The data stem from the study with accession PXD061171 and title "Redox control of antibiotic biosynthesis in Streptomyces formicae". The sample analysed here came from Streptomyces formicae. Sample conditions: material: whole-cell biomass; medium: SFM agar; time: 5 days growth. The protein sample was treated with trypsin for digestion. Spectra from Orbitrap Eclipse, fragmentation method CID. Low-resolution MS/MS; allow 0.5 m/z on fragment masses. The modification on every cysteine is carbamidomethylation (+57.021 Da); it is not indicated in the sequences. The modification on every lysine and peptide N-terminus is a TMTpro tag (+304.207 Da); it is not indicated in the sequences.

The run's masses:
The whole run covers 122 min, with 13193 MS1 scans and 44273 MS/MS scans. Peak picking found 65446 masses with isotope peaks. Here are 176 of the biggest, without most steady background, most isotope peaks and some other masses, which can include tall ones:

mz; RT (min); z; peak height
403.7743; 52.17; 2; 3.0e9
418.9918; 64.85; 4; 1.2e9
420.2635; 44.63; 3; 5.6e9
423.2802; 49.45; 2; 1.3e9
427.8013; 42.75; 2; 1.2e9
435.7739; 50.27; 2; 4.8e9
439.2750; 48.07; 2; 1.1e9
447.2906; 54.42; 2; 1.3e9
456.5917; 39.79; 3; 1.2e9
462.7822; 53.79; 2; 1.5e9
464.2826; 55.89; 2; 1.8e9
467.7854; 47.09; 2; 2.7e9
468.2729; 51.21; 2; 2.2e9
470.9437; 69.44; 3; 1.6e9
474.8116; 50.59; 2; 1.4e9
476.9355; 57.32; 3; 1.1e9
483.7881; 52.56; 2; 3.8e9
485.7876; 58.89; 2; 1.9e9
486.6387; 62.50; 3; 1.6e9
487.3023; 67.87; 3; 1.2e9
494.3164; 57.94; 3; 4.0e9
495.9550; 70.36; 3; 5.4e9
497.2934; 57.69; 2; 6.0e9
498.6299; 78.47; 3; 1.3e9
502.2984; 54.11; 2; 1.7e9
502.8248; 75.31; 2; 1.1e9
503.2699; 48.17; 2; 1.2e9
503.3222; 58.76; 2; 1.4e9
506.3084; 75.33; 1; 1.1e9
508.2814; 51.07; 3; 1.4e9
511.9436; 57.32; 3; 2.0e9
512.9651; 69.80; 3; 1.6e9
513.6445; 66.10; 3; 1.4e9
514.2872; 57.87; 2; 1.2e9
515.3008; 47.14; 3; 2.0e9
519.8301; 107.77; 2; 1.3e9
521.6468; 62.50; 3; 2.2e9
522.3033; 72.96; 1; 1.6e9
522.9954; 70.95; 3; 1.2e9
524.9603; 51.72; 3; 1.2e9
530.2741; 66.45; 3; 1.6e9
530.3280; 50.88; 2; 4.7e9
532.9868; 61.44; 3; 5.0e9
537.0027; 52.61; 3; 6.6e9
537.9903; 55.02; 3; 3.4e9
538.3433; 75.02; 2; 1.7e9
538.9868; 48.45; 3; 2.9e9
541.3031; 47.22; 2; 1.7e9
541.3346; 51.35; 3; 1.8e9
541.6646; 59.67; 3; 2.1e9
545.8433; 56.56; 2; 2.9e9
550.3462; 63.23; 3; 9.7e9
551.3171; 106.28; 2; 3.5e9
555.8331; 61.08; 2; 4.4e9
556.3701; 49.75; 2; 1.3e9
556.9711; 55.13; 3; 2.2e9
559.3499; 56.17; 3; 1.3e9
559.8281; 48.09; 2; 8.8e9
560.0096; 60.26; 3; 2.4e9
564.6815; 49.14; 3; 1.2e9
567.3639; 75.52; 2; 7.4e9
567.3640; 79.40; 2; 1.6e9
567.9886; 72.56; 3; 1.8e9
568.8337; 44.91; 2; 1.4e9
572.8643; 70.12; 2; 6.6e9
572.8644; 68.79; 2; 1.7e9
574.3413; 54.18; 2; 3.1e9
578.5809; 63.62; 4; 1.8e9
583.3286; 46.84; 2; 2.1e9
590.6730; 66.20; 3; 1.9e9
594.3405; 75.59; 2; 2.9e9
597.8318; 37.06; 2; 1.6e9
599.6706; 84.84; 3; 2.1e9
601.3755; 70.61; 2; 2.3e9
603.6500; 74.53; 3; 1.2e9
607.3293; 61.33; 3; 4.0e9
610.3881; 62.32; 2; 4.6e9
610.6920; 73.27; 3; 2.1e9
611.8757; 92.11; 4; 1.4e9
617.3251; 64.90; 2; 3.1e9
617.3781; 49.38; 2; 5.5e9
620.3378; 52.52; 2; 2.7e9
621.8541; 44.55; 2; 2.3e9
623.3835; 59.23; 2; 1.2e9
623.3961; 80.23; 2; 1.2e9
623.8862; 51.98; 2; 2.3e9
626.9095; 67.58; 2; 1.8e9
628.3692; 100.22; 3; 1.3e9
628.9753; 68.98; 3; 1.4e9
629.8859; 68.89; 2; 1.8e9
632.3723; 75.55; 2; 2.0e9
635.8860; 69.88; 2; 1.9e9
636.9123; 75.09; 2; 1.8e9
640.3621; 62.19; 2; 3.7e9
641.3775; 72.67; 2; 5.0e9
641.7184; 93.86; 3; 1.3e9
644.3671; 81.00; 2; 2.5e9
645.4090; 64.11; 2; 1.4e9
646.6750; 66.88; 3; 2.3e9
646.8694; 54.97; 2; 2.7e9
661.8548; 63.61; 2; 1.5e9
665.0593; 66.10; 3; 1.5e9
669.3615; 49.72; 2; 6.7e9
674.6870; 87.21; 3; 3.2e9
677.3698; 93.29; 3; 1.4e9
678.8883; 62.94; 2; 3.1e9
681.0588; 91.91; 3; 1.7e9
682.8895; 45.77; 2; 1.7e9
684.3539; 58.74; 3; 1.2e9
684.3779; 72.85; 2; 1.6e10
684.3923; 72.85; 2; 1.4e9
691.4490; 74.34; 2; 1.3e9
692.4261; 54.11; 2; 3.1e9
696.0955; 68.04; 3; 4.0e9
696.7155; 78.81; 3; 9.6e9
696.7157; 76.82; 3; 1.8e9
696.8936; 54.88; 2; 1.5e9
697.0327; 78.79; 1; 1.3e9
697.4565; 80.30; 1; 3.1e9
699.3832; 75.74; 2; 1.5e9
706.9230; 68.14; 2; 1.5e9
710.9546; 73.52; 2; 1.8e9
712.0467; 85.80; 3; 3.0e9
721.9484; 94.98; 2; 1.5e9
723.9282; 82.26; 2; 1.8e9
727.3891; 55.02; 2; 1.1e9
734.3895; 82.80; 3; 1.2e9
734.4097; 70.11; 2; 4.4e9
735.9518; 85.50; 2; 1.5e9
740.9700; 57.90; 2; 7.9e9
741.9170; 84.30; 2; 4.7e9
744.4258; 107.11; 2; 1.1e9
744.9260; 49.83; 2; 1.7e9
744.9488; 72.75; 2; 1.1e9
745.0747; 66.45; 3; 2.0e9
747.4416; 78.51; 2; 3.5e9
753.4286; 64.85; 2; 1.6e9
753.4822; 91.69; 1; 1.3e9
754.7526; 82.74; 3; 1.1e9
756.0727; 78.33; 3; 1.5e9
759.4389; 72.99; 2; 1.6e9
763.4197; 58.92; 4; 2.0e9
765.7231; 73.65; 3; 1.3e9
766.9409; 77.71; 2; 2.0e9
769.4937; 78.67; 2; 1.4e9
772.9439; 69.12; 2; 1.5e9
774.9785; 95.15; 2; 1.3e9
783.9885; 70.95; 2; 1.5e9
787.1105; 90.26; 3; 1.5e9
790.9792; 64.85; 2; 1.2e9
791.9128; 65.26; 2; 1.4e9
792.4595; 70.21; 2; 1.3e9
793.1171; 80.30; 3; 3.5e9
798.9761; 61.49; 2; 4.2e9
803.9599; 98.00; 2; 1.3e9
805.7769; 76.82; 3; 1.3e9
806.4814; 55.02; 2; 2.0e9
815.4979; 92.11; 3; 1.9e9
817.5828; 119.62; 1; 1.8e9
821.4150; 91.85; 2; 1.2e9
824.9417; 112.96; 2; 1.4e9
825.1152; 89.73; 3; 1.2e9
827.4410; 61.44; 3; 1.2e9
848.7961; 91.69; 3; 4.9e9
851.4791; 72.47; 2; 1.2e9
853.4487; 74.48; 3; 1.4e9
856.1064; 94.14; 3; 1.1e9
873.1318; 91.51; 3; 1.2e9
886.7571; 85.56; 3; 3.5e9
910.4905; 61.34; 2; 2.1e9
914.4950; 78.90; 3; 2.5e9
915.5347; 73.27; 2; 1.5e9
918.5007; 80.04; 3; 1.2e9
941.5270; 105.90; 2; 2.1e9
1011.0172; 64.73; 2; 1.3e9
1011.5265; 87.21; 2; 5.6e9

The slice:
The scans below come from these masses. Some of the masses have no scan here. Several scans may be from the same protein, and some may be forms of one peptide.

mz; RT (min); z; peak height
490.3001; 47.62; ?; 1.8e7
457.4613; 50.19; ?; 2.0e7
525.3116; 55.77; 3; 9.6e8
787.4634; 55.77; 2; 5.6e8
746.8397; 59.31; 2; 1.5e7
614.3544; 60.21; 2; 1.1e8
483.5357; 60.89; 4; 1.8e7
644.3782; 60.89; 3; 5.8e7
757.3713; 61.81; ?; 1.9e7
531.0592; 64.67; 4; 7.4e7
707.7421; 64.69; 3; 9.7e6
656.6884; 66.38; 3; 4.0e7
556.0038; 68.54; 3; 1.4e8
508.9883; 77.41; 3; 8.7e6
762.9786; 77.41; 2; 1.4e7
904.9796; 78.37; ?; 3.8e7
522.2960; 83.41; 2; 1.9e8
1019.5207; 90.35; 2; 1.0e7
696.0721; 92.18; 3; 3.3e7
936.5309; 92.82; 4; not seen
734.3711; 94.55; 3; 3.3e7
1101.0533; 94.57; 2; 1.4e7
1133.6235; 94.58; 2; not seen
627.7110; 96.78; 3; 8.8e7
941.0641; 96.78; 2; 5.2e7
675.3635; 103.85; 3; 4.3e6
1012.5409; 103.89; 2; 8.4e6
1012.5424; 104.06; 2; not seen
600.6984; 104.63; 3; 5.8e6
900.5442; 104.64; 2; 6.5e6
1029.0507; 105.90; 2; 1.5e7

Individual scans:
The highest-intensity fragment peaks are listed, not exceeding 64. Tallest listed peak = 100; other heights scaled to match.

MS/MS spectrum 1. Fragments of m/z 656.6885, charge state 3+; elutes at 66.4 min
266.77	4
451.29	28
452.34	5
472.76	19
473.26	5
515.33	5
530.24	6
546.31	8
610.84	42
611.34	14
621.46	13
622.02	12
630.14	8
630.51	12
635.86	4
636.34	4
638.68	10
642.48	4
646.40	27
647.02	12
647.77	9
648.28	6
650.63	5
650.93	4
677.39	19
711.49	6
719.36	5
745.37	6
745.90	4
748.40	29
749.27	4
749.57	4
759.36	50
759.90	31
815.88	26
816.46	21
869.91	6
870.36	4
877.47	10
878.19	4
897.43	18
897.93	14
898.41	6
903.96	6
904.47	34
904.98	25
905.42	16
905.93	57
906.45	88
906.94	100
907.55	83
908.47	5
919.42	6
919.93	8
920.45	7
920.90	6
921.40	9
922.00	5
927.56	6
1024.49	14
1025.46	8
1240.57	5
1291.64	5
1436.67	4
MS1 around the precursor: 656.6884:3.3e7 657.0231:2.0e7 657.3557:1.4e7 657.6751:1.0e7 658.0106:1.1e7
Proposed peptide: ARPVSEFEAPELYR
Est. probability: 99%
From: Protease HtpX homolog (htpX, A0A291QE47)
Interpreted peaks: 451.29 [y3], 677.39 [y5], 748.40 [y6], 877.47 [y7], 1024.49 [y8], 1240.57 [y10], 1436.67 [y12], 719.36 [y12²⁺], 266.77 [b2²⁺], 472.76 [b6²⁺], 546.31 [b7²⁺], 610.84 [b8²⁺], 1291.64 [b9], 646.40 [b9²⁺], 759.36 [b11²⁺], 815.88 [b12²⁺], 897.43 [b13²⁺], 515.33 [b2-NH3], 711.49 [b4-NH3], 927.56 [b6-NH3], 452.34 [y3+i], 749.27 [y6+i], 1025.46 [y8+i]

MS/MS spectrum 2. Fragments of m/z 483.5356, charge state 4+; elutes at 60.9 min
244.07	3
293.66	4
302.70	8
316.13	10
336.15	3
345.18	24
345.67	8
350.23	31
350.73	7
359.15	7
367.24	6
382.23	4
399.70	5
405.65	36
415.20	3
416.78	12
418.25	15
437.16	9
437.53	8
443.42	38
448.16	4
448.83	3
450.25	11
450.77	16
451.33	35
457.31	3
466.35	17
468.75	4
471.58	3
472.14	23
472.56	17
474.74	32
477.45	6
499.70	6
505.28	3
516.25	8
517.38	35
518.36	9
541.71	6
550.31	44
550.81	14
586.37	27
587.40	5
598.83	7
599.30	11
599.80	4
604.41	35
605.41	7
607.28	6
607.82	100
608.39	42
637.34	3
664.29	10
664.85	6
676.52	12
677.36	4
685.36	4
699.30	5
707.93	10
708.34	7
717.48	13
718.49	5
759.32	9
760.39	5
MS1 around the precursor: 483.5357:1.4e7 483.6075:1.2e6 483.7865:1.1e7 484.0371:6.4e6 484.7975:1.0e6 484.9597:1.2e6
Proposed peptide: IVSLDQAHSPQK
Est. probability: 99%
From: Radical SAM domain protein (KY5_6968c, A0A291QKE9)
Interpreted peaks: 451.33 [y1], 676.52 [y3], 450.77 [y5²⁺], 550.31 [y7²⁺], 607.82 [y8²⁺], 405.65 [y8³⁺], 664.29 [y9²⁺], 443.42 [y9³⁺], 707.93 [y10²⁺], 418.25 [b1], 517.38 [b2], 604.41 [b3], 717.48 [b4], 586.37 [b3-H2O], 518.36 [b2+i], 587.40 [b3-H2O+i], 605.41 [b3+i], 677.36 [y3+i], 718.49 [b4+i]

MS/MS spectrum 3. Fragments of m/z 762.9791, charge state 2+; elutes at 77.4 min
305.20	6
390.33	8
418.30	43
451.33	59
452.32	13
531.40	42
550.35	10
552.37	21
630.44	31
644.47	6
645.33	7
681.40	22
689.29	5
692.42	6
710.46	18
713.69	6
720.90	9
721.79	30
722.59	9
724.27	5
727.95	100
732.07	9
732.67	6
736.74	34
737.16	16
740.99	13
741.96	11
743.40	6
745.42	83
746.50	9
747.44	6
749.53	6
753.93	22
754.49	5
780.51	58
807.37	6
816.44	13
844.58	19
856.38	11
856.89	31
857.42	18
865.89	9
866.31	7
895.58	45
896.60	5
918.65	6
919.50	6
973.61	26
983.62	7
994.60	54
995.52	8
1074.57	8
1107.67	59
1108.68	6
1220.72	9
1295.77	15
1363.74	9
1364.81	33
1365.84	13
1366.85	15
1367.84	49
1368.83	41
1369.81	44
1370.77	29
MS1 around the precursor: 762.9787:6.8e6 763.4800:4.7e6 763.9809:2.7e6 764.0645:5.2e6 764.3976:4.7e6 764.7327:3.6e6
Proposed peptide: LIVDVETK
Est. probability: 99%
From: DNA-directed RNA polymerase subunit alpha (rpoA, A0A291QDG2)
Interpreted peaks: 451.33 [y1], 552.37 [y2], 681.40 [y3], 780.51 [y4], 895.58 [y5], 994.60 [y6], 1107.67 [y7], 418.30 [b1], 531.40 [b2], 630.44 [b3], 745.42 [b4], 844.58 [b5], 973.61 [b6], 1074.57 [b7], 390.33 [a1], 753.93 [p-H2O²⁺], 452.32 [y1+i], 746.50 [b4+i], 896.60 [y5+i], 995.52 [y6+i], 1108.68 [y7+i]

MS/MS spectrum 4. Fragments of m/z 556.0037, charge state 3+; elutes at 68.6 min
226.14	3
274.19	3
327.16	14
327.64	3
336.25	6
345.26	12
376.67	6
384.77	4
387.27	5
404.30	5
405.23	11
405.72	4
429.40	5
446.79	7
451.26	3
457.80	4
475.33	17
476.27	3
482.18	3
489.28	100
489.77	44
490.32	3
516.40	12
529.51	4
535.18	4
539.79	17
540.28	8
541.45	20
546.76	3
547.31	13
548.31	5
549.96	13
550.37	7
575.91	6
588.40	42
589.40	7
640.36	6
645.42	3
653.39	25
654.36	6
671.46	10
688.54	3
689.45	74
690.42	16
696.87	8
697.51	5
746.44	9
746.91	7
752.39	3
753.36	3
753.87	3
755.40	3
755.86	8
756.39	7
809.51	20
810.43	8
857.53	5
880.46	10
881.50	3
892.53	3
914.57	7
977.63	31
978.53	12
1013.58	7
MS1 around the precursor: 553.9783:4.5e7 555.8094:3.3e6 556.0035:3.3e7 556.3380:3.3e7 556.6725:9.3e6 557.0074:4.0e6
Proposed peptide: VAITPAGVHELVR
Est. probability: 99%
From: Alanine dehydrogenase (KY5_1673c, A0A291Q4N1)
Interpreted peaks: 274.19 [y2], 387.27 [y3], 516.40 [y4], 653.39 [y5], 327.16 [y5²⁺], 752.39 [y6], 376.67 [y6²⁺], 809.51 [y7], 405.23 [y7²⁺], 880.46 [y8], 977.63 [y9], 489.28 [y9²⁺], 539.79 [y10²⁺], 404.30 [b1], 475.33 [b2], 588.40 [b3], 689.45 [b4], 345.26 [b4²⁺], 857.53 [b6], 429.40 [b6²⁺], 914.57 [b7], 457.80 [b7²⁺], 1013.58 [b8], 575.91 [b9²⁺], 640.36 [b10²⁺], 746.44 [b12²⁺], 671.46 [b4-H2O], 476.27 [b2+i], 589.40 [b3+i], 654.36 [y5+i], 690.42 [b4+i], 810.43 [y7+i], 881.50 [y8+i], 978.53 [y9+i]

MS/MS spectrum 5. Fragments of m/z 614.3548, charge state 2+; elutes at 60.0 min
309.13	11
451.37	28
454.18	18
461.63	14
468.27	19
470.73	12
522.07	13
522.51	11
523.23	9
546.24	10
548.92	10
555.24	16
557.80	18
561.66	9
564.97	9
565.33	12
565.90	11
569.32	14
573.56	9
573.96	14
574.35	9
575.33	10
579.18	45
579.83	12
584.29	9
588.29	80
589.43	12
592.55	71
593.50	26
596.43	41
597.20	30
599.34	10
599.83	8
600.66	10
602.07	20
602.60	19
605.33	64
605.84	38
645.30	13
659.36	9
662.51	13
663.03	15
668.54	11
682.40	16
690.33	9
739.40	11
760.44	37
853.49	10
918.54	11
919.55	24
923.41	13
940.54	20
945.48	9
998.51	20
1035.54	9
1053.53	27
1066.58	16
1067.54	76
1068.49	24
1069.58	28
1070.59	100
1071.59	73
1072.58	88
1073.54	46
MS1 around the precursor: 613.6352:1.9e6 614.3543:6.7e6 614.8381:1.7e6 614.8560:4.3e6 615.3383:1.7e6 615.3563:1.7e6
Proposed peptide: YTLGNSLR
Est. probability: 90%
From: DNA-directed RNA polymerase subunit alpha (rpoA, A0A291QDG2)
Interpreted peaks: 546.24 [y5], 659.36 [y6], 760.44 [y7], 468.27 [b1], 569.32 [b2], 682.40 [b3], 739.40 [b4], 853.49 [b5], 940.54 [b6], 1053.53 [b7], 923.41 [b6-NH3], 1035.54 [b7-H2O], 605.33 [p-H2O²⁺]

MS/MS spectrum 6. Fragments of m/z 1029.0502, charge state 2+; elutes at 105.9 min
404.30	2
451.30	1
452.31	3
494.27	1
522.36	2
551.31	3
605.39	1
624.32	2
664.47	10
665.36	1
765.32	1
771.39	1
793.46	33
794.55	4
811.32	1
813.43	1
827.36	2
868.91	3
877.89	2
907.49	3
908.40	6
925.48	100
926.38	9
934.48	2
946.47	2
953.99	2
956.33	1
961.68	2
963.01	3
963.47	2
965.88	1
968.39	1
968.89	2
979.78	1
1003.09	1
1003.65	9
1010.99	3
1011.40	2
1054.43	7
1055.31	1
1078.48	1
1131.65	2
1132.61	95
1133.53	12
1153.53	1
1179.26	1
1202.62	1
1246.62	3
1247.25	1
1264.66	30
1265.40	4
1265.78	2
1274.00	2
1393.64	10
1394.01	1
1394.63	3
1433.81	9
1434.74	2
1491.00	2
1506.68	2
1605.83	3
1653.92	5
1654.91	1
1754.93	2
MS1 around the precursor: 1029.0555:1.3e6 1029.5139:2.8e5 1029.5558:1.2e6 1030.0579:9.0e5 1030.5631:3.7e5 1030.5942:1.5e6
Proposed peptide: FVIEPLEPGFGYTLGN
Est. probability: 99%
From: DNA-directed RNA polymerase subunit alpha (rpoA, A0A291QDG2)
Interpreted peaks: 624.32 [y6], 771.39 [y7], 925.48 [y9], 1054.43 [y10], 1264.66 [y12], 1393.64 [y13], 1506.68 [y14], 1605.83 [y15], 452.31 [b1], 551.31 [b2], 664.47 [b3], 793.46 [b4], 1003.65 [b6], 1132.61 [b7], 1433.81 [b10], 1653.92 [b12], 1754.93 [b13], 907.49 [y9-H2O], 908.40 [y9-NH3], 1246.62 [y12-H2O], 665.36 [b3+i], 794.55 [b4+i], 926.38 [y9+i], 1055.31 [y10+i], 1133.53 [b7+i], 1434.74 [b10+i], 1654.91 [b12+i]

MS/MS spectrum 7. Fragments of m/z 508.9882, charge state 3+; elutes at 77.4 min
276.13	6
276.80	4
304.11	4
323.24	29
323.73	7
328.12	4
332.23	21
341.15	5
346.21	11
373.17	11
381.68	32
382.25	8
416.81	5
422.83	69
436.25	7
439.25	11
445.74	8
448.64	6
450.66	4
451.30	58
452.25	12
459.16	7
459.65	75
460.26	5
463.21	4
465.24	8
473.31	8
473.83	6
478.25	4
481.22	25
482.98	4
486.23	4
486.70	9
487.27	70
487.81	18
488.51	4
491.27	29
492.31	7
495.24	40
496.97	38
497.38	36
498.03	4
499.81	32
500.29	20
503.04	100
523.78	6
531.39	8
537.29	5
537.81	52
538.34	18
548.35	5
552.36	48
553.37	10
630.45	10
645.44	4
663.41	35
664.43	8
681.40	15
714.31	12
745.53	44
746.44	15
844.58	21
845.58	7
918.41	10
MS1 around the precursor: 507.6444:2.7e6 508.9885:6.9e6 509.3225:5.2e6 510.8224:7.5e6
The same neutral mass as scan 3, at another charge and at about the same time. The peaks in common include scan 3's b2, b3, b4, b5, y1, y2 and y3.
Proposed peptide: LIVDVETK
Est. probability: 99%
From: DNA-directed RNA polymerase subunit alpha (rpoA, A0A291QDG2)
Interpreted peaks: 451.30 [y1], 552.36 [y2], 276.80 [y2²⁺], 681.40 [y3], 531.39 [b2], 630.45 [b3], 745.53 [b4], 373.17 [b4²⁺], 844.58 [b5], 422.83 [b5²⁺], 487.27 [b6²⁺], 537.81 [b7²⁺], 439.25 [y5-H2O²⁺], 478.25 [b6-H2O²⁺], 503.04 [p-H2O³⁺], 452.25 [y1+i], 553.37 [y2+i], 746.44 [b4+i], 845.58 [b5+i]

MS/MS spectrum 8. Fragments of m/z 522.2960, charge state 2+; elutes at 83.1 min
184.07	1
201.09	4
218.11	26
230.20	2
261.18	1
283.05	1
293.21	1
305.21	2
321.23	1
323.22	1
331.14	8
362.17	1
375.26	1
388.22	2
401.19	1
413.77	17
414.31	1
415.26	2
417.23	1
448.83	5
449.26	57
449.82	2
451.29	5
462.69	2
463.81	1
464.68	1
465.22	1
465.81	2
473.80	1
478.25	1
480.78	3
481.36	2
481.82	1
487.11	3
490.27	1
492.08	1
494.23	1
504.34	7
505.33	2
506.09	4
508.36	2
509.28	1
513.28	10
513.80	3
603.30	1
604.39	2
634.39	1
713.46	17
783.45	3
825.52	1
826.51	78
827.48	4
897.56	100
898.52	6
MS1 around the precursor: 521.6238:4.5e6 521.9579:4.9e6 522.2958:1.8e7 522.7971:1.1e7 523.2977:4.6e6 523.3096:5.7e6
Proposed peptide: GFGFIAQ
Est. probability: 99%
From: Cold shock protein CspD (KY5_4638c, A0A291QDS1)
Interpreted peaks: 218.11 [y2], 331.14 [y3], 713.46 [b4], 826.51 [b5], 897.56 [b6], 201.09 [y2-NH3], 481.36 [a2], 513.28 [p-H2O²⁺], 827.48 [b5+i], 898.52 [b6+i]

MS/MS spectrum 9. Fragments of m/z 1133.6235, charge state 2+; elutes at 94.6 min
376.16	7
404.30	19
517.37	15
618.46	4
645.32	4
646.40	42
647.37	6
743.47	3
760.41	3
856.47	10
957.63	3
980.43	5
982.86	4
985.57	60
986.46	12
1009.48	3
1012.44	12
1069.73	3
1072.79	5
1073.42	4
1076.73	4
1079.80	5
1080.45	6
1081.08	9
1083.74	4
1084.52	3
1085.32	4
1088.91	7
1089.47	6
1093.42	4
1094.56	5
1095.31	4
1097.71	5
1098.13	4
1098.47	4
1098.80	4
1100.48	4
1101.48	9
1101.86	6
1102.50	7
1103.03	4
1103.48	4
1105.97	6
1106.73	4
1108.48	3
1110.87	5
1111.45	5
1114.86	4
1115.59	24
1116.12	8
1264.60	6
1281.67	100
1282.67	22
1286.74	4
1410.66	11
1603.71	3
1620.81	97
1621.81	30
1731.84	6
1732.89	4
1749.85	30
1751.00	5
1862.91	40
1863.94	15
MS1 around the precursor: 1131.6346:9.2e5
Proposed peptide: VIEPLEPGFGYTLGNSLR
Est. probability: 90%
From: DNA-directed RNA polymerase subunit alpha (rpoA, A0A291QDG2)
Interpreted peaks: 760.41 [y7], 980.43 [y9], 1281.67 [y12], 1410.66 [y13], 1620.81 [y15], 1749.85 [y16], 1862.91 [y17], 404.30 [b1], 517.37 [b2], 646.40 [b3], 743.47 [b4], 856.47 [b5], 985.57 [b6], 1286.74 [b9], 1264.60 [y12-NH3], 1603.71 [y15-NH3], 1731.84 [y16-H2O], 618.46 [a3], 957.63 [a6], 647.37 [b3+i], 986.46 [b6+i], 1282.67 [y12+i], 1621.81 [y15+i], 1751.00 [y16+i], 1863.94 [y17+i]

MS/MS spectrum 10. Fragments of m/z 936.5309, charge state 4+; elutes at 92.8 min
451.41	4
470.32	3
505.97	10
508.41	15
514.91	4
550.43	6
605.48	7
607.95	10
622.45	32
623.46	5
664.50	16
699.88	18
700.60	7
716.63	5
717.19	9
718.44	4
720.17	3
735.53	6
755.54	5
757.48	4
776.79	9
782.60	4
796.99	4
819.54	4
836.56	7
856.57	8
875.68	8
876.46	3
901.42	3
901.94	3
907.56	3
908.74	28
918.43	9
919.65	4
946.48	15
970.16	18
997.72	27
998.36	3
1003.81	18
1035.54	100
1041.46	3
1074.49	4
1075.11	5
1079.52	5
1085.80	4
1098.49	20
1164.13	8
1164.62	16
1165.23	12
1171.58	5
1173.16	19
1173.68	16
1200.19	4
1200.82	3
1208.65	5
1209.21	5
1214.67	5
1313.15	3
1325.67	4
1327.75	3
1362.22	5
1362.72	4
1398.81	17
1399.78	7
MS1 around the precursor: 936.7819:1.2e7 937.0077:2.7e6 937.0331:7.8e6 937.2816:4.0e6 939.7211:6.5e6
Proposed peptide: QGPGLVTAADIAPPAGVEVHNPDLVLATLNGK
Est. probability: 90%
From: DNA-directed RNA polymerase subunit alpha (rpoA, A0A291QDG2)
Interpreted peaks: 451.41 [y1], 508.41 [y2], 622.45 [y3], 735.53 [y4], 836.56 [y5], 907.56 [y6], 1173.16 [y20²⁺], 1208.65 [y21²⁺], 757.48 [b5], 856.57 [b6], 1214.67 [b10], 1327.75 [b11], 664.50 [b11²⁺], 1398.81 [b12], 1362.22 [b25²⁺], 605.48 [y3-NH3], 819.54 [y5-NH3], 1164.13 [y20-H2O²⁺], 607.95 [b10²⁺ or y9-H2O²⁺], 623.46 [y3+i], 1399.78 [b12+i]

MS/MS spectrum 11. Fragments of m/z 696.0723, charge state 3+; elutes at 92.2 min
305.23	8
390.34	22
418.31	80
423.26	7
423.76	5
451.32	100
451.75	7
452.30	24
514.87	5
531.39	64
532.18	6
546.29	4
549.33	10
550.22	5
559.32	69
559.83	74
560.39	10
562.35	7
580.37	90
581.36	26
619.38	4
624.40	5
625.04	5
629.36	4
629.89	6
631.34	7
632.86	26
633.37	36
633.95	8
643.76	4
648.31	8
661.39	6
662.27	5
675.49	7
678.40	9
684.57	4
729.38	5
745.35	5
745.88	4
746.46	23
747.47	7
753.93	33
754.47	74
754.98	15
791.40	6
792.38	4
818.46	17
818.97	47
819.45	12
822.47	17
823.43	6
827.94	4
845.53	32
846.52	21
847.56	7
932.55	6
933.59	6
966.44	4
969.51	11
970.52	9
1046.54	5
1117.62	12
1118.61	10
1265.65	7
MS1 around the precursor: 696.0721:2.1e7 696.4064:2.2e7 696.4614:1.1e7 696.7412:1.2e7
Proposed peptide: IQTVVSNAFELEK
Est. probability: 99%
From: Alanine dehydrogenase (KY5_1673c, A0A291Q4N1)
Interpreted peaks: 451.32 [y1], 580.37 [y2], 822.47 [y4], 969.51 [y5], 418.31 [b1], 546.29 [b2], 746.46 [b4], 845.53 [b5], 932.55 [b6], 1046.54 [b7], 1117.62 [b8], 559.32 [b8²⁺], 632.86 [b9²⁺], 753.93 [b11²⁺], 818.46 [b12²⁺], 562.35 [y2-H2O], 675.49 [y3-H2O], 629.36 [b3-H2O], 729.38 [b4-NH3], 514.87 [b7-H2O²⁺], 390.34 [a1], 619.38 [a3], 581.36 [y2+i], 747.47 [b4+i], 823.43 [y4+i], 846.52 [b5+i], 970.52 [y5+i], 1118.61 [b8+i]

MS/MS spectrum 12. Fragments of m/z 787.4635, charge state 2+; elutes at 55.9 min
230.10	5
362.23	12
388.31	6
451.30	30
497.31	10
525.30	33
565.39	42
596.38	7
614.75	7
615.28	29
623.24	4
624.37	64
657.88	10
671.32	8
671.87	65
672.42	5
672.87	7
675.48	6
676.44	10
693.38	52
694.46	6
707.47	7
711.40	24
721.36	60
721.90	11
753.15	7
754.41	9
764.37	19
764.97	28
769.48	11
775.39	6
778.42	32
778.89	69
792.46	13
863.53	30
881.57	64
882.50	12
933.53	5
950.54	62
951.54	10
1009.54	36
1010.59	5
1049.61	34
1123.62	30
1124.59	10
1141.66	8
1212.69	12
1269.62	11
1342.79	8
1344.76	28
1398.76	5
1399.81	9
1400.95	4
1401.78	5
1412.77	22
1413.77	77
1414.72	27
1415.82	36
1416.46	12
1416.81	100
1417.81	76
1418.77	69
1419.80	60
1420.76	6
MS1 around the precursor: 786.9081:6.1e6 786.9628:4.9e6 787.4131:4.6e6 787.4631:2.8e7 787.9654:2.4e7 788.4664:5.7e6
Proposed peptide: GYVSAVQNK
Est. probability: 99%
From: DNA-directed RNA polymerase subunit alpha (rpoA, A0A291QDG2)
Interpreted peaks: 451.30 [y1], 565.39 [y2], 693.38 [y3], 792.46 [y4], 863.53 [y5], 950.54 [y6], 1049.61 [y7], 1212.69 [y8], 362.23 [b1], 525.30 [b2], 624.37 [b3], 711.40 [b4], 881.57 [b6], 1009.54 [b7], 1123.62 [b8], 675.48 [y3-H2O], 676.44 [y3-NH3], 775.39 [y4-NH3], 933.53 [y6-NH3], 764.37 [b5-H2O], 497.31 [a2], 596.38 [a3], 754.41 [a5], 778.89 [p-H2O²⁺], 694.46 [y3+i], 882.50 [b6+i], 951.54 [y6+i], 1010.59 [b7+i], 1124.59 [b8+i]

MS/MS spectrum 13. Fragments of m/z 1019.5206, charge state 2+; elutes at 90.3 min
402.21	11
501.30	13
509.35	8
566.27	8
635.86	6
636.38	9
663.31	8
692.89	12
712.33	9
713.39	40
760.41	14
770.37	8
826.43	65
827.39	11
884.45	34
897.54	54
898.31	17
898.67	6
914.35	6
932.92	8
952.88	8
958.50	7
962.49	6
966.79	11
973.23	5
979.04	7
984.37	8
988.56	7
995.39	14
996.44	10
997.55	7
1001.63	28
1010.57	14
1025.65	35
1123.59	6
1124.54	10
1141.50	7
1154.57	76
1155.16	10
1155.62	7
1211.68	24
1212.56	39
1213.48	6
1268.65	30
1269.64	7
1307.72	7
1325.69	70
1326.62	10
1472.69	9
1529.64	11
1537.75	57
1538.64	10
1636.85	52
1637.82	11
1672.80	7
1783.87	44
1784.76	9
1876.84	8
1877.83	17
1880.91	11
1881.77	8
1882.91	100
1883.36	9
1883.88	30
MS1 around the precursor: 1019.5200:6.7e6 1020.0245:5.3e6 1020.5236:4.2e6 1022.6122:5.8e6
Against scan 8, the neutral mass is about 994.45 Da heavier. Shared peaks include scan 8's b5 and b6. Moved by the same mass: scan 8's y2 to 1212.56 (y12 here), y3 to 1325.69 (y13 here).
Proposed peptide: GFGFIAQEGGGPDVFVH
Est. probability: 99%
From: Cold shock protein CspD (KY5_4638c, A0A291QDS1)
Interpreted peaks: 402.21 [y3], 501.30 [y4], 770.37 [y7], 827.39 [y8], 884.45 [y9], 1141.50 [y11], 1212.56 [y12], 1325.69 [y13], 663.31 [y13²⁺], 1472.69 [y14], 1529.64 [y15], 509.35 [b2], 566.27 [b3], 826.43 [b5], 897.54 [b6], 1025.65 [b7], 1154.57 [b8], 1211.68 [b9], 1268.65 [b10], 1537.75 [b13], 1636.85 [b14], 1783.87 [b15], 1882.91 [b16], 995.39 [y10-H2O], 1123.59 [y11-H2O], 1124.54 [y11-NH3], 713.39 [y6 or b4], 1010.57 [p-H2O²⁺], 996.44 [y10-H2O+i], 1213.48 [y12+i], 1269.64 [b10+i], 1326.62 [y13+i], 1538.64 [b13+i], 1637.82 [b14+i], 1784.76 [b15+i]

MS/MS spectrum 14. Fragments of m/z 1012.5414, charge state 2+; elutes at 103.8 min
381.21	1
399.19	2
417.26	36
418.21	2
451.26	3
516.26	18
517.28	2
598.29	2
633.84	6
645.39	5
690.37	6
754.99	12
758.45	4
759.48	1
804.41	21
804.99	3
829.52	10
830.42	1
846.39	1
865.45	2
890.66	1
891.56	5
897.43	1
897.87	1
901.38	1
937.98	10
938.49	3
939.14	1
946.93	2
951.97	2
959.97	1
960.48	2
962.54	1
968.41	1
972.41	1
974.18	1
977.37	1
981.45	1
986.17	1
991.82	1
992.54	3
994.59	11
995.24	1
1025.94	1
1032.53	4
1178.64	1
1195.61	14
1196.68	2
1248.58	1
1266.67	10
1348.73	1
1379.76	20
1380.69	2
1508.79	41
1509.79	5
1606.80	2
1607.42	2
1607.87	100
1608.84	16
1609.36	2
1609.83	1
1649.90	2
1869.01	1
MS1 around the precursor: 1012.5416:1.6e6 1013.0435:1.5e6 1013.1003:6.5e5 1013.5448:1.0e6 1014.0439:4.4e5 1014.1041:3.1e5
Proposed peptide: LDEALDAYALEVPSTL
Est. probability: 99%
From: Radical SAM domain protein (KY5_6968c, A0A291QKE9)
Interpreted peaks: 417.26 [y4], 516.26 [y5], 645.39 [y6], 758.45 [y7], 829.52 [y8], 992.54 [y9], 1032.53 [b7], 1195.61 [b8], 1266.67 [b9], 1379.76 [b10], 1508.79 [b11], 1607.87 [b12], 418.21 [y4+i], 517.28 [y5+i], 759.48 [y7+i], 830.42 [y8+i], 1196.68 [b8+i], 1380.69 [b10+i], 1509.79 [b11+i], 1608.84 [b12+i]

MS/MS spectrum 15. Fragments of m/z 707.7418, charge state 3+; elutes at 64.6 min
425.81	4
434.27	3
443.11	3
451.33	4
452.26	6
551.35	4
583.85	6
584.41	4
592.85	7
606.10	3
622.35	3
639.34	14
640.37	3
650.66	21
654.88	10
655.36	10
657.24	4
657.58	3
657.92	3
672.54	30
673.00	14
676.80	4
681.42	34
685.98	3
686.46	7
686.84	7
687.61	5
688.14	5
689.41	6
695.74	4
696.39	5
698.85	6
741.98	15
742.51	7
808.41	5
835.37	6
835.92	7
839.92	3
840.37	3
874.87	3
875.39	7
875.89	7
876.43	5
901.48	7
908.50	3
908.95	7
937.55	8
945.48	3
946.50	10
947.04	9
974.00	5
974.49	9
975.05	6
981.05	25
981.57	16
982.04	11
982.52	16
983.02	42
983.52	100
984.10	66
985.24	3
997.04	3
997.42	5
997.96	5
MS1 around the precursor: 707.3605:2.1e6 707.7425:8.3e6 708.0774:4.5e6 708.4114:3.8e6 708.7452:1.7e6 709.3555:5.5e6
Proposed peptide: FVAGEEIKPVHMR
Est. probability: 90%
From: Radical SAM domain protein (KY5_6968c, A0A291QKE9)
Interpreted peaks: 639.34 [y5], 452.26 [b1], 551.35 [b2], 808.41 [b5], 937.55 [b6], 974.49 [b12²⁺], 640.37 [y5+i]

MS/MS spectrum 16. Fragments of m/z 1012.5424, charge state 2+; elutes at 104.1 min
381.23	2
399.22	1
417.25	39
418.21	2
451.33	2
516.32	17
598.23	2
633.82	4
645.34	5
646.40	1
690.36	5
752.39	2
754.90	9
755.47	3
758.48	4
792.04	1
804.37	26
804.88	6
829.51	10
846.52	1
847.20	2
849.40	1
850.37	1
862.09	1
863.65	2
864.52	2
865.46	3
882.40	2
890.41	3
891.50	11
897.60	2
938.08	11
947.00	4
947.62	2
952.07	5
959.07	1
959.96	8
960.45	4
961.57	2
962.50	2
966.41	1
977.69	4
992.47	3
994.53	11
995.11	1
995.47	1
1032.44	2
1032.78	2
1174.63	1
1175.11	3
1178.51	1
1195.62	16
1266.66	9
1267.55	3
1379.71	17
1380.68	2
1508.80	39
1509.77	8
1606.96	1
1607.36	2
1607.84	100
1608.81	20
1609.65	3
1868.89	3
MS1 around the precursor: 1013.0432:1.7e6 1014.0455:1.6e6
The same precursor as scan 14 and at about the same time. The peaks in common include scan 14's b11, b12, y4, y5, y6, y7, y8 and y9.
Proposed peptide: LDEALDAYALEVPSTL
Est. probability: 99%
From: Radical SAM domain protein (KY5_6968c, A0A291QKE9)
Interpreted peaks: 417.25 [y4], 516.32 [y5], 645.34 [y6], 758.48 [y7], 829.51 [y8], 992.47 [y9], 846.52 [b5], 1032.44 [b7], 1195.62 [b8], 1266.66 [b9], 1379.71 [b10], 1508.80 [b11], 1607.84 [b12], 646.40 [y6+i], 1267.55 [b9+i], 1380.68 [b10+i], 1509.77 [b11+i], 1608.81 [b12+i]

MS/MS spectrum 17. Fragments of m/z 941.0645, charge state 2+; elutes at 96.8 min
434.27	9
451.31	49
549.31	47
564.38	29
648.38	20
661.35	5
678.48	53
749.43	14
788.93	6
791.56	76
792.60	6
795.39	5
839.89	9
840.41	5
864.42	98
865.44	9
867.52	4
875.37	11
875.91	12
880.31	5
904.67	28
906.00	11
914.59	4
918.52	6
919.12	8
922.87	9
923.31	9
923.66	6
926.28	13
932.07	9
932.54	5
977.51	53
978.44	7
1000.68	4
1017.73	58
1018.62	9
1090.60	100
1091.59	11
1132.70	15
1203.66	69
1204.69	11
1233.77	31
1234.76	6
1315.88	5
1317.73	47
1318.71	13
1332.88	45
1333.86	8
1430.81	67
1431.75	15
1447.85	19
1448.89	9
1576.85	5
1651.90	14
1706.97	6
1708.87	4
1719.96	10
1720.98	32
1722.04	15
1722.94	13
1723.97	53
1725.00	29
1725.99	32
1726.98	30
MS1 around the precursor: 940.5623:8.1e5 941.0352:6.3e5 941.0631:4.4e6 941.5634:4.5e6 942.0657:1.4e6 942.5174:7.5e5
Proposed peptide: EDVTDLILNIK
Est. probability: 99%
From: DNA-directed RNA polymerase subunit alpha (rpoA, A0A291QDG2)
Interpreted peaks: 451.31 [y1], 564.38 [y2], 678.48 [y3], 791.56 [y4], 904.67 [y5], 1017.73 [y6], 1132.70 [y7], 1233.77 [y8], 1332.88 [y9], 1447.85 [y10], 434.27 [b1], 549.31 [b2], 648.38 [b3], 749.43 [b4], 864.42 [b5], 977.51 [b6], 1090.60 [b7], 1203.66 [b8], 1317.73 [b9], 1430.81 [b10], 661.35 [y3-NH3], 1000.68 [y6-NH3], 1315.88 [y9-NH3], 932.07 [p-H2O²⁺], 792.60 [y4+i], 865.44 [b5+i], 978.44 [b6+i], 1018.62 [y6+i], 1091.59 [b7+i], 1204.69 [b8+i], 1234.76 [y8+i], 1318.71 [b9+i], 1333.86 [y9+i], 1431.75 [b10+i], 1448.89 [y10+i]

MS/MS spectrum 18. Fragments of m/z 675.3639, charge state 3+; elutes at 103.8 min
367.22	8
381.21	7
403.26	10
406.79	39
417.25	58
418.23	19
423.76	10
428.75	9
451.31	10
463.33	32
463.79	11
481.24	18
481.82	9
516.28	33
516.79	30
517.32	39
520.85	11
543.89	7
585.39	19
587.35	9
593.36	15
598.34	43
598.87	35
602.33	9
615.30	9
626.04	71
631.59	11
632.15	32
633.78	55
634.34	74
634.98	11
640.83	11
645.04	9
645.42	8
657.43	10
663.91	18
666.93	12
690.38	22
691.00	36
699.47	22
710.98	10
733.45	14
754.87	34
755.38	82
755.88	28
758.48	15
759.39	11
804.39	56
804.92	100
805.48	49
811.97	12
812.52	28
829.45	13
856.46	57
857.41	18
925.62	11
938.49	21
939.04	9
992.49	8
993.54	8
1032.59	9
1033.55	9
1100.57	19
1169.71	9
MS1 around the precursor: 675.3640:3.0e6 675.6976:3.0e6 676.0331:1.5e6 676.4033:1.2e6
Same neutral mass as scan 16, in a different charge state and at about the same time. Shared peaks include scan 16's b7, y4, y5, y6, y7, y8 and y9.
Proposed peptide: LDEALDAYALEVPSTL
Est. probability: 90%
From: Radical SAM domain protein (KY5_6968c, A0A291QKE9)
Interpreted peaks: 417.25 [y4], 516.28 [y5], 645.42 [y6], 758.48 [y7], 829.45 [y8], 992.49 [y9], 733.45 [b4], 367.22 [b4²⁺], 1032.59 [b7], 598.34 [b8²⁺], 633.78 [b9²⁺], 690.38 [b10²⁺], 755.38 [b11²⁺], 804.92 [b12²⁺]

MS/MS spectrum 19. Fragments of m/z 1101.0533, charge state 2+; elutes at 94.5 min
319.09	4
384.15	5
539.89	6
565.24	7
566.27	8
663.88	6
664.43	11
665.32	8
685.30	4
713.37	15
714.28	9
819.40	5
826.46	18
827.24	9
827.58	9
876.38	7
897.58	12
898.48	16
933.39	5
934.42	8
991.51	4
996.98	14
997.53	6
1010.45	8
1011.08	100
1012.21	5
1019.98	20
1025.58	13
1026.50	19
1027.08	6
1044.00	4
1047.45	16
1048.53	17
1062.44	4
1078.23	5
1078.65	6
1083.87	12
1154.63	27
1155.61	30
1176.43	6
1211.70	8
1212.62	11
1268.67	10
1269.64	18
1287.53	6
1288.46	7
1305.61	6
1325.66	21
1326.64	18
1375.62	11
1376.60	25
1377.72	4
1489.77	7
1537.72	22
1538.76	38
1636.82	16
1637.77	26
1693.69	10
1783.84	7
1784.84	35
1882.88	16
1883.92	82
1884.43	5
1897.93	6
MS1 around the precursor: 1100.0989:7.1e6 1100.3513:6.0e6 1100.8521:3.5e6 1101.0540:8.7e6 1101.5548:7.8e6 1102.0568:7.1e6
Compared with scan 13, this peptide measures about 163.07 Da heavier. The peaks in common include that scan's b7, b8, b9, b10, b13, b14, b15 and b16. Moved by the same mass: scan 13's y3 to 565.24 (y4 here), y4 to 664.43 (y5 here), y7 to 933.39 (y8 here), y9 to 1047.45 (y10 here), y12 to 1375.62 (y13 here).
Proposed peptide: GFGFIAQEGGGPDVFVHY
Est. probability: 99%
From: Cold shock protein CspD (KY5_4638c, A0A291QDS1)
Interpreted peaks: 319.09 [y2], 565.24 [y4], 664.43 [y5], 876.38 [y7], 933.39 [y8], 1047.45 [y10], 1176.43 [y11], 1375.62 [y13], 566.27 [b3], 713.37 [b4], 826.46 [b5], 897.58 [b6], 1025.58 [b7], 1154.63 [b8], 1211.70 [b9], 1268.67 [b10], 1325.66 [b11], 1537.72 [b13], 1636.82 [b14], 1783.84 [b15], 1882.88 [b16], 1010.45 [b17²⁺], 1287.53 [y12-NH3], 685.30 [a4], 997.53 [a7], 714.28 [b4+i], 1326.64 [b11+i]

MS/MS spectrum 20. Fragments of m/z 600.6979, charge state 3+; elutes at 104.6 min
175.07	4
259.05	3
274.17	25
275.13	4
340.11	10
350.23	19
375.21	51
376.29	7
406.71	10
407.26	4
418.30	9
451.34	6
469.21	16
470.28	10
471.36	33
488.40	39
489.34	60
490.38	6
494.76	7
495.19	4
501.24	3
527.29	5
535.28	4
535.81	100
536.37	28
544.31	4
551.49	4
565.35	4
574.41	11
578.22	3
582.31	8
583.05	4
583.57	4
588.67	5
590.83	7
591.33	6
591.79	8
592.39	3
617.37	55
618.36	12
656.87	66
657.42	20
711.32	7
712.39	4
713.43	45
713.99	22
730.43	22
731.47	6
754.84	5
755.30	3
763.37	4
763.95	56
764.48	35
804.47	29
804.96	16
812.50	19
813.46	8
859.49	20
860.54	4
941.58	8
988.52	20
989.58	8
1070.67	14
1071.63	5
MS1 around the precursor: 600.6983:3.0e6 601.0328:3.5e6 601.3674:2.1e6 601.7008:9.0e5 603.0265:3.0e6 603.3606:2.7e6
Proposed peptide: LALPIEELELTVR
Est. probability: 99%
From: DNA-directed RNA polymerase subunit alpha (rpoA, A0A291QDG2)
Interpreted peaks: 175.07 [y1], 274.17 [y2], 375.21 [y3], 488.40 [y4], 617.37 [y5], 730.43 [y6], 859.49 [y7], 988.52 [y8], 494.76 [y8²⁺], 551.49 [y9²⁺], 418.30 [b1], 489.34 [b2], 350.23 [b4²⁺], 812.50 [b5], 941.58 [b6], 1070.67 [b7], 535.81 [b7²⁺], 713.43 [b10²⁺], 763.95 [b11²⁺], 590.83 [y10-H2O²⁺], 804.47 [b12-H2O²⁺], 574.41 [a3], 471.36 [b6²⁺ or b2-H2O], 656.87 [b9²⁺ or y11²⁺], 376.29 [y3+i], 490.38 [b2+i], 618.36 [y5+i], 731.47 [y6+i], 860.54 [y7+i], 989.58 [y8+i], 1071.63 [b7+i]

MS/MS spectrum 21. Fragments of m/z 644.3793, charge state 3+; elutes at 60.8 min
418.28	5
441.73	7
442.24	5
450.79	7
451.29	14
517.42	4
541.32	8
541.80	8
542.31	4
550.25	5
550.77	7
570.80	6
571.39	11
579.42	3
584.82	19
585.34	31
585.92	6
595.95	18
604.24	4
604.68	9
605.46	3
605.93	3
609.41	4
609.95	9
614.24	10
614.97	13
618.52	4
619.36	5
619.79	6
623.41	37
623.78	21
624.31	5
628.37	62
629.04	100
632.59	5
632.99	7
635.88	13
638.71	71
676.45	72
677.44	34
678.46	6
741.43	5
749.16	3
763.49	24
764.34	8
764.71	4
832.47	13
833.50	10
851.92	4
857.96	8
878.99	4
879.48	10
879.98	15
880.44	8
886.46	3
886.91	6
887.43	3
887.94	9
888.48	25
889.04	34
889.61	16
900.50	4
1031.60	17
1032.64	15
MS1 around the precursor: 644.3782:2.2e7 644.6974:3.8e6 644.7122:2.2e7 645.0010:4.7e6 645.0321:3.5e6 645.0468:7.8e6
Same neutral mass as scan 2, in a different charge state and at about the same time. The peaks in common include scan 2's b1, b2, y1, y3 and y5²⁺.
Proposed peptide: IVSLDQAHSPQK
Est. probability: 99%
From: Radical SAM domain protein (KY5_6968c, A0A291QKE9)
Interpreted peaks: 451.29 [y1], 579.42 [y2], 676.45 [y3], 763.49 [y4], 900.50 [y5], 450.79 [y5²⁺], 418.28 [b1], 517.42 [b2], 832.47 [b5], 1031.60 [b7], 584.82 [b8²⁺], 628.37 [b9²⁺], 638.71 [p-H2O³⁺], 677.44 [y3+i], 764.34 [y4+i]

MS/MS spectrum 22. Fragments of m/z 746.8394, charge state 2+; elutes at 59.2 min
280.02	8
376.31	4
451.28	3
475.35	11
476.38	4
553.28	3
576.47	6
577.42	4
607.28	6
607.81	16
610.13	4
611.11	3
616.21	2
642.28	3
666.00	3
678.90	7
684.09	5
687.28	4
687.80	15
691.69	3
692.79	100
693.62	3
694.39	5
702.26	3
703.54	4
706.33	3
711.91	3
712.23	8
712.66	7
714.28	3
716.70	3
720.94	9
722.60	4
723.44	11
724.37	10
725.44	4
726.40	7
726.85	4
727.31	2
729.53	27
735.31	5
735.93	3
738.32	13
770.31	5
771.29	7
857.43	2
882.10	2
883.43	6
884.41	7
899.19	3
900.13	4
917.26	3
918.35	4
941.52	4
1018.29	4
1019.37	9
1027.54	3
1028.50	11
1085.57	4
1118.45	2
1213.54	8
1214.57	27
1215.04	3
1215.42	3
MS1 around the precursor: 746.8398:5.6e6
Proposed peptide: AVTFCGSGECT
Est. probability: 90%
From: Radical SAM domain protein (KY5_6968c, A0A291QKE9)
Interpreted peaks: 280.02 [y2], 553.28 [y5], 610.13 [y6], 770.31 [y7], 917.26 [y8], 1018.29 [y9], 376.31 [b1], 475.35 [b2], 576.47 [b3], 723.44 [b4], 883.43 [b5], 1027.54 [b7], 1213.54 [b9], 476.38 [b2+i]

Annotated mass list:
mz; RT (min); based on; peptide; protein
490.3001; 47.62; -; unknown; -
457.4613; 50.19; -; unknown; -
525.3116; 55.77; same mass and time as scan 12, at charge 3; GYVSAVQNK; rpoA
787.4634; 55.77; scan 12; GYVSAVQNK; rpoA
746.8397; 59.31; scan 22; AVTFCGSGECT; Radical SAM domain protein (A0A291QKE9)
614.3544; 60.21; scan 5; YTLGNSLR; rpoA
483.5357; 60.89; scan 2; IVSLDQAHSPQK; Radical SAM domain protein (A0A291QKE9)
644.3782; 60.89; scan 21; IVSLDQAHSPQK; Radical SAM domain protein (A0A291QKE9)
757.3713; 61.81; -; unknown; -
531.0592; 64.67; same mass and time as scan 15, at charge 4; FVAGEEIKPVHMR; Radical SAM domain protein (A0A291QKE9)
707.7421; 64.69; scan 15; FVAGEEIKPVHMR; Radical SAM domain protein (A0A291QKE9)
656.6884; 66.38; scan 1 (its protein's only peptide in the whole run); ARPVSEFEAPELYR; htpX (rests on one peptide)
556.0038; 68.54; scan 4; VAITPAGVHELVR; Alanine dehydrogenase (A0A291Q4N1)
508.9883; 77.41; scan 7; LIVDVETK; rpoA
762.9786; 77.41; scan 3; LIVDVETK; rpoA
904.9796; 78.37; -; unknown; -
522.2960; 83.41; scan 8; GFGFIAQ; Cold shock protein CspD (A0A291QDS1)
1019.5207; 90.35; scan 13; GFGFIAQEGGGPDVFVH; Cold shock protein CspD (A0A291QDS1)
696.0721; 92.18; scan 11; IQTVVSNAFELEK; Alanine dehydrogenase (A0A291Q4N1)
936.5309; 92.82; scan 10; QGPGLVTAADIAPPAGVEVHNPDLVLATLNGK; rpoA
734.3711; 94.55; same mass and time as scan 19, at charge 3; GFGFIAQEGGGPDVFVHY; Cold shock protein CspD (A0A291QDS1)
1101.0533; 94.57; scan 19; GFGFIAQEGGGPDVFVHY; Cold shock protein CspD (A0A291QDS1)
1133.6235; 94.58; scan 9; VIEPLEPGFGYTLGNSLR; rpoA
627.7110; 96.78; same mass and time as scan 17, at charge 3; EDVTDLILNIK; rpoA
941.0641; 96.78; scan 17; EDVTDLILNIK; rpoA
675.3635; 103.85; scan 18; LDEALDAYALEVPSTL; Radical SAM domain protein (A0A291QKE9)
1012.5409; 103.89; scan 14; LDEALDAYALEVPSTL; Radical SAM domain protein (A0A291QKE9)
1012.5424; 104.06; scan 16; LDEALDAYALEVPSTL; Radical SAM domain protein (A0A291QKE9)
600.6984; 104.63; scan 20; LALPIEELELTVR; rpoA
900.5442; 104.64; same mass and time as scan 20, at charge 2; LALPIEELELTVR; rpoA
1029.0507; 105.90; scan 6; FVIEPLEPGFGYTLGN; rpoA

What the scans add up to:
- Scans 2, 14, 15, 16, 18, 21 and 22: 4 peptides of Radical SAM domain protein (KY5_6968c, A0A291QKE9). These scans cover residues 23-34, 45-57, 110-120 and 381-396 of its 401 residues.
- Scans 3, 5, 6, 7, 9, 10, 12, 17 and 20: 8 peptides of DNA-directed RNA polymerase subunit alpha (rpoA, A0A291QDG2). These scans cover residues 21-39, 71-81, 100-131, 145-153, 192-199 and 247-259 of its 340 residues.
- Scans 4 and 11: 2 peptides of Alanine dehydrogenase (KY5_1673c, A0A291Q4N1). These scans cover residues 16-28 and 215-227 of its 371 residues.
- Scans 8, 13 and 19: 3 peptides of Cold shock protein CspD (KY5_4638c, A0A291QDS1). These scans cover residues 14-31 of its 67 residues.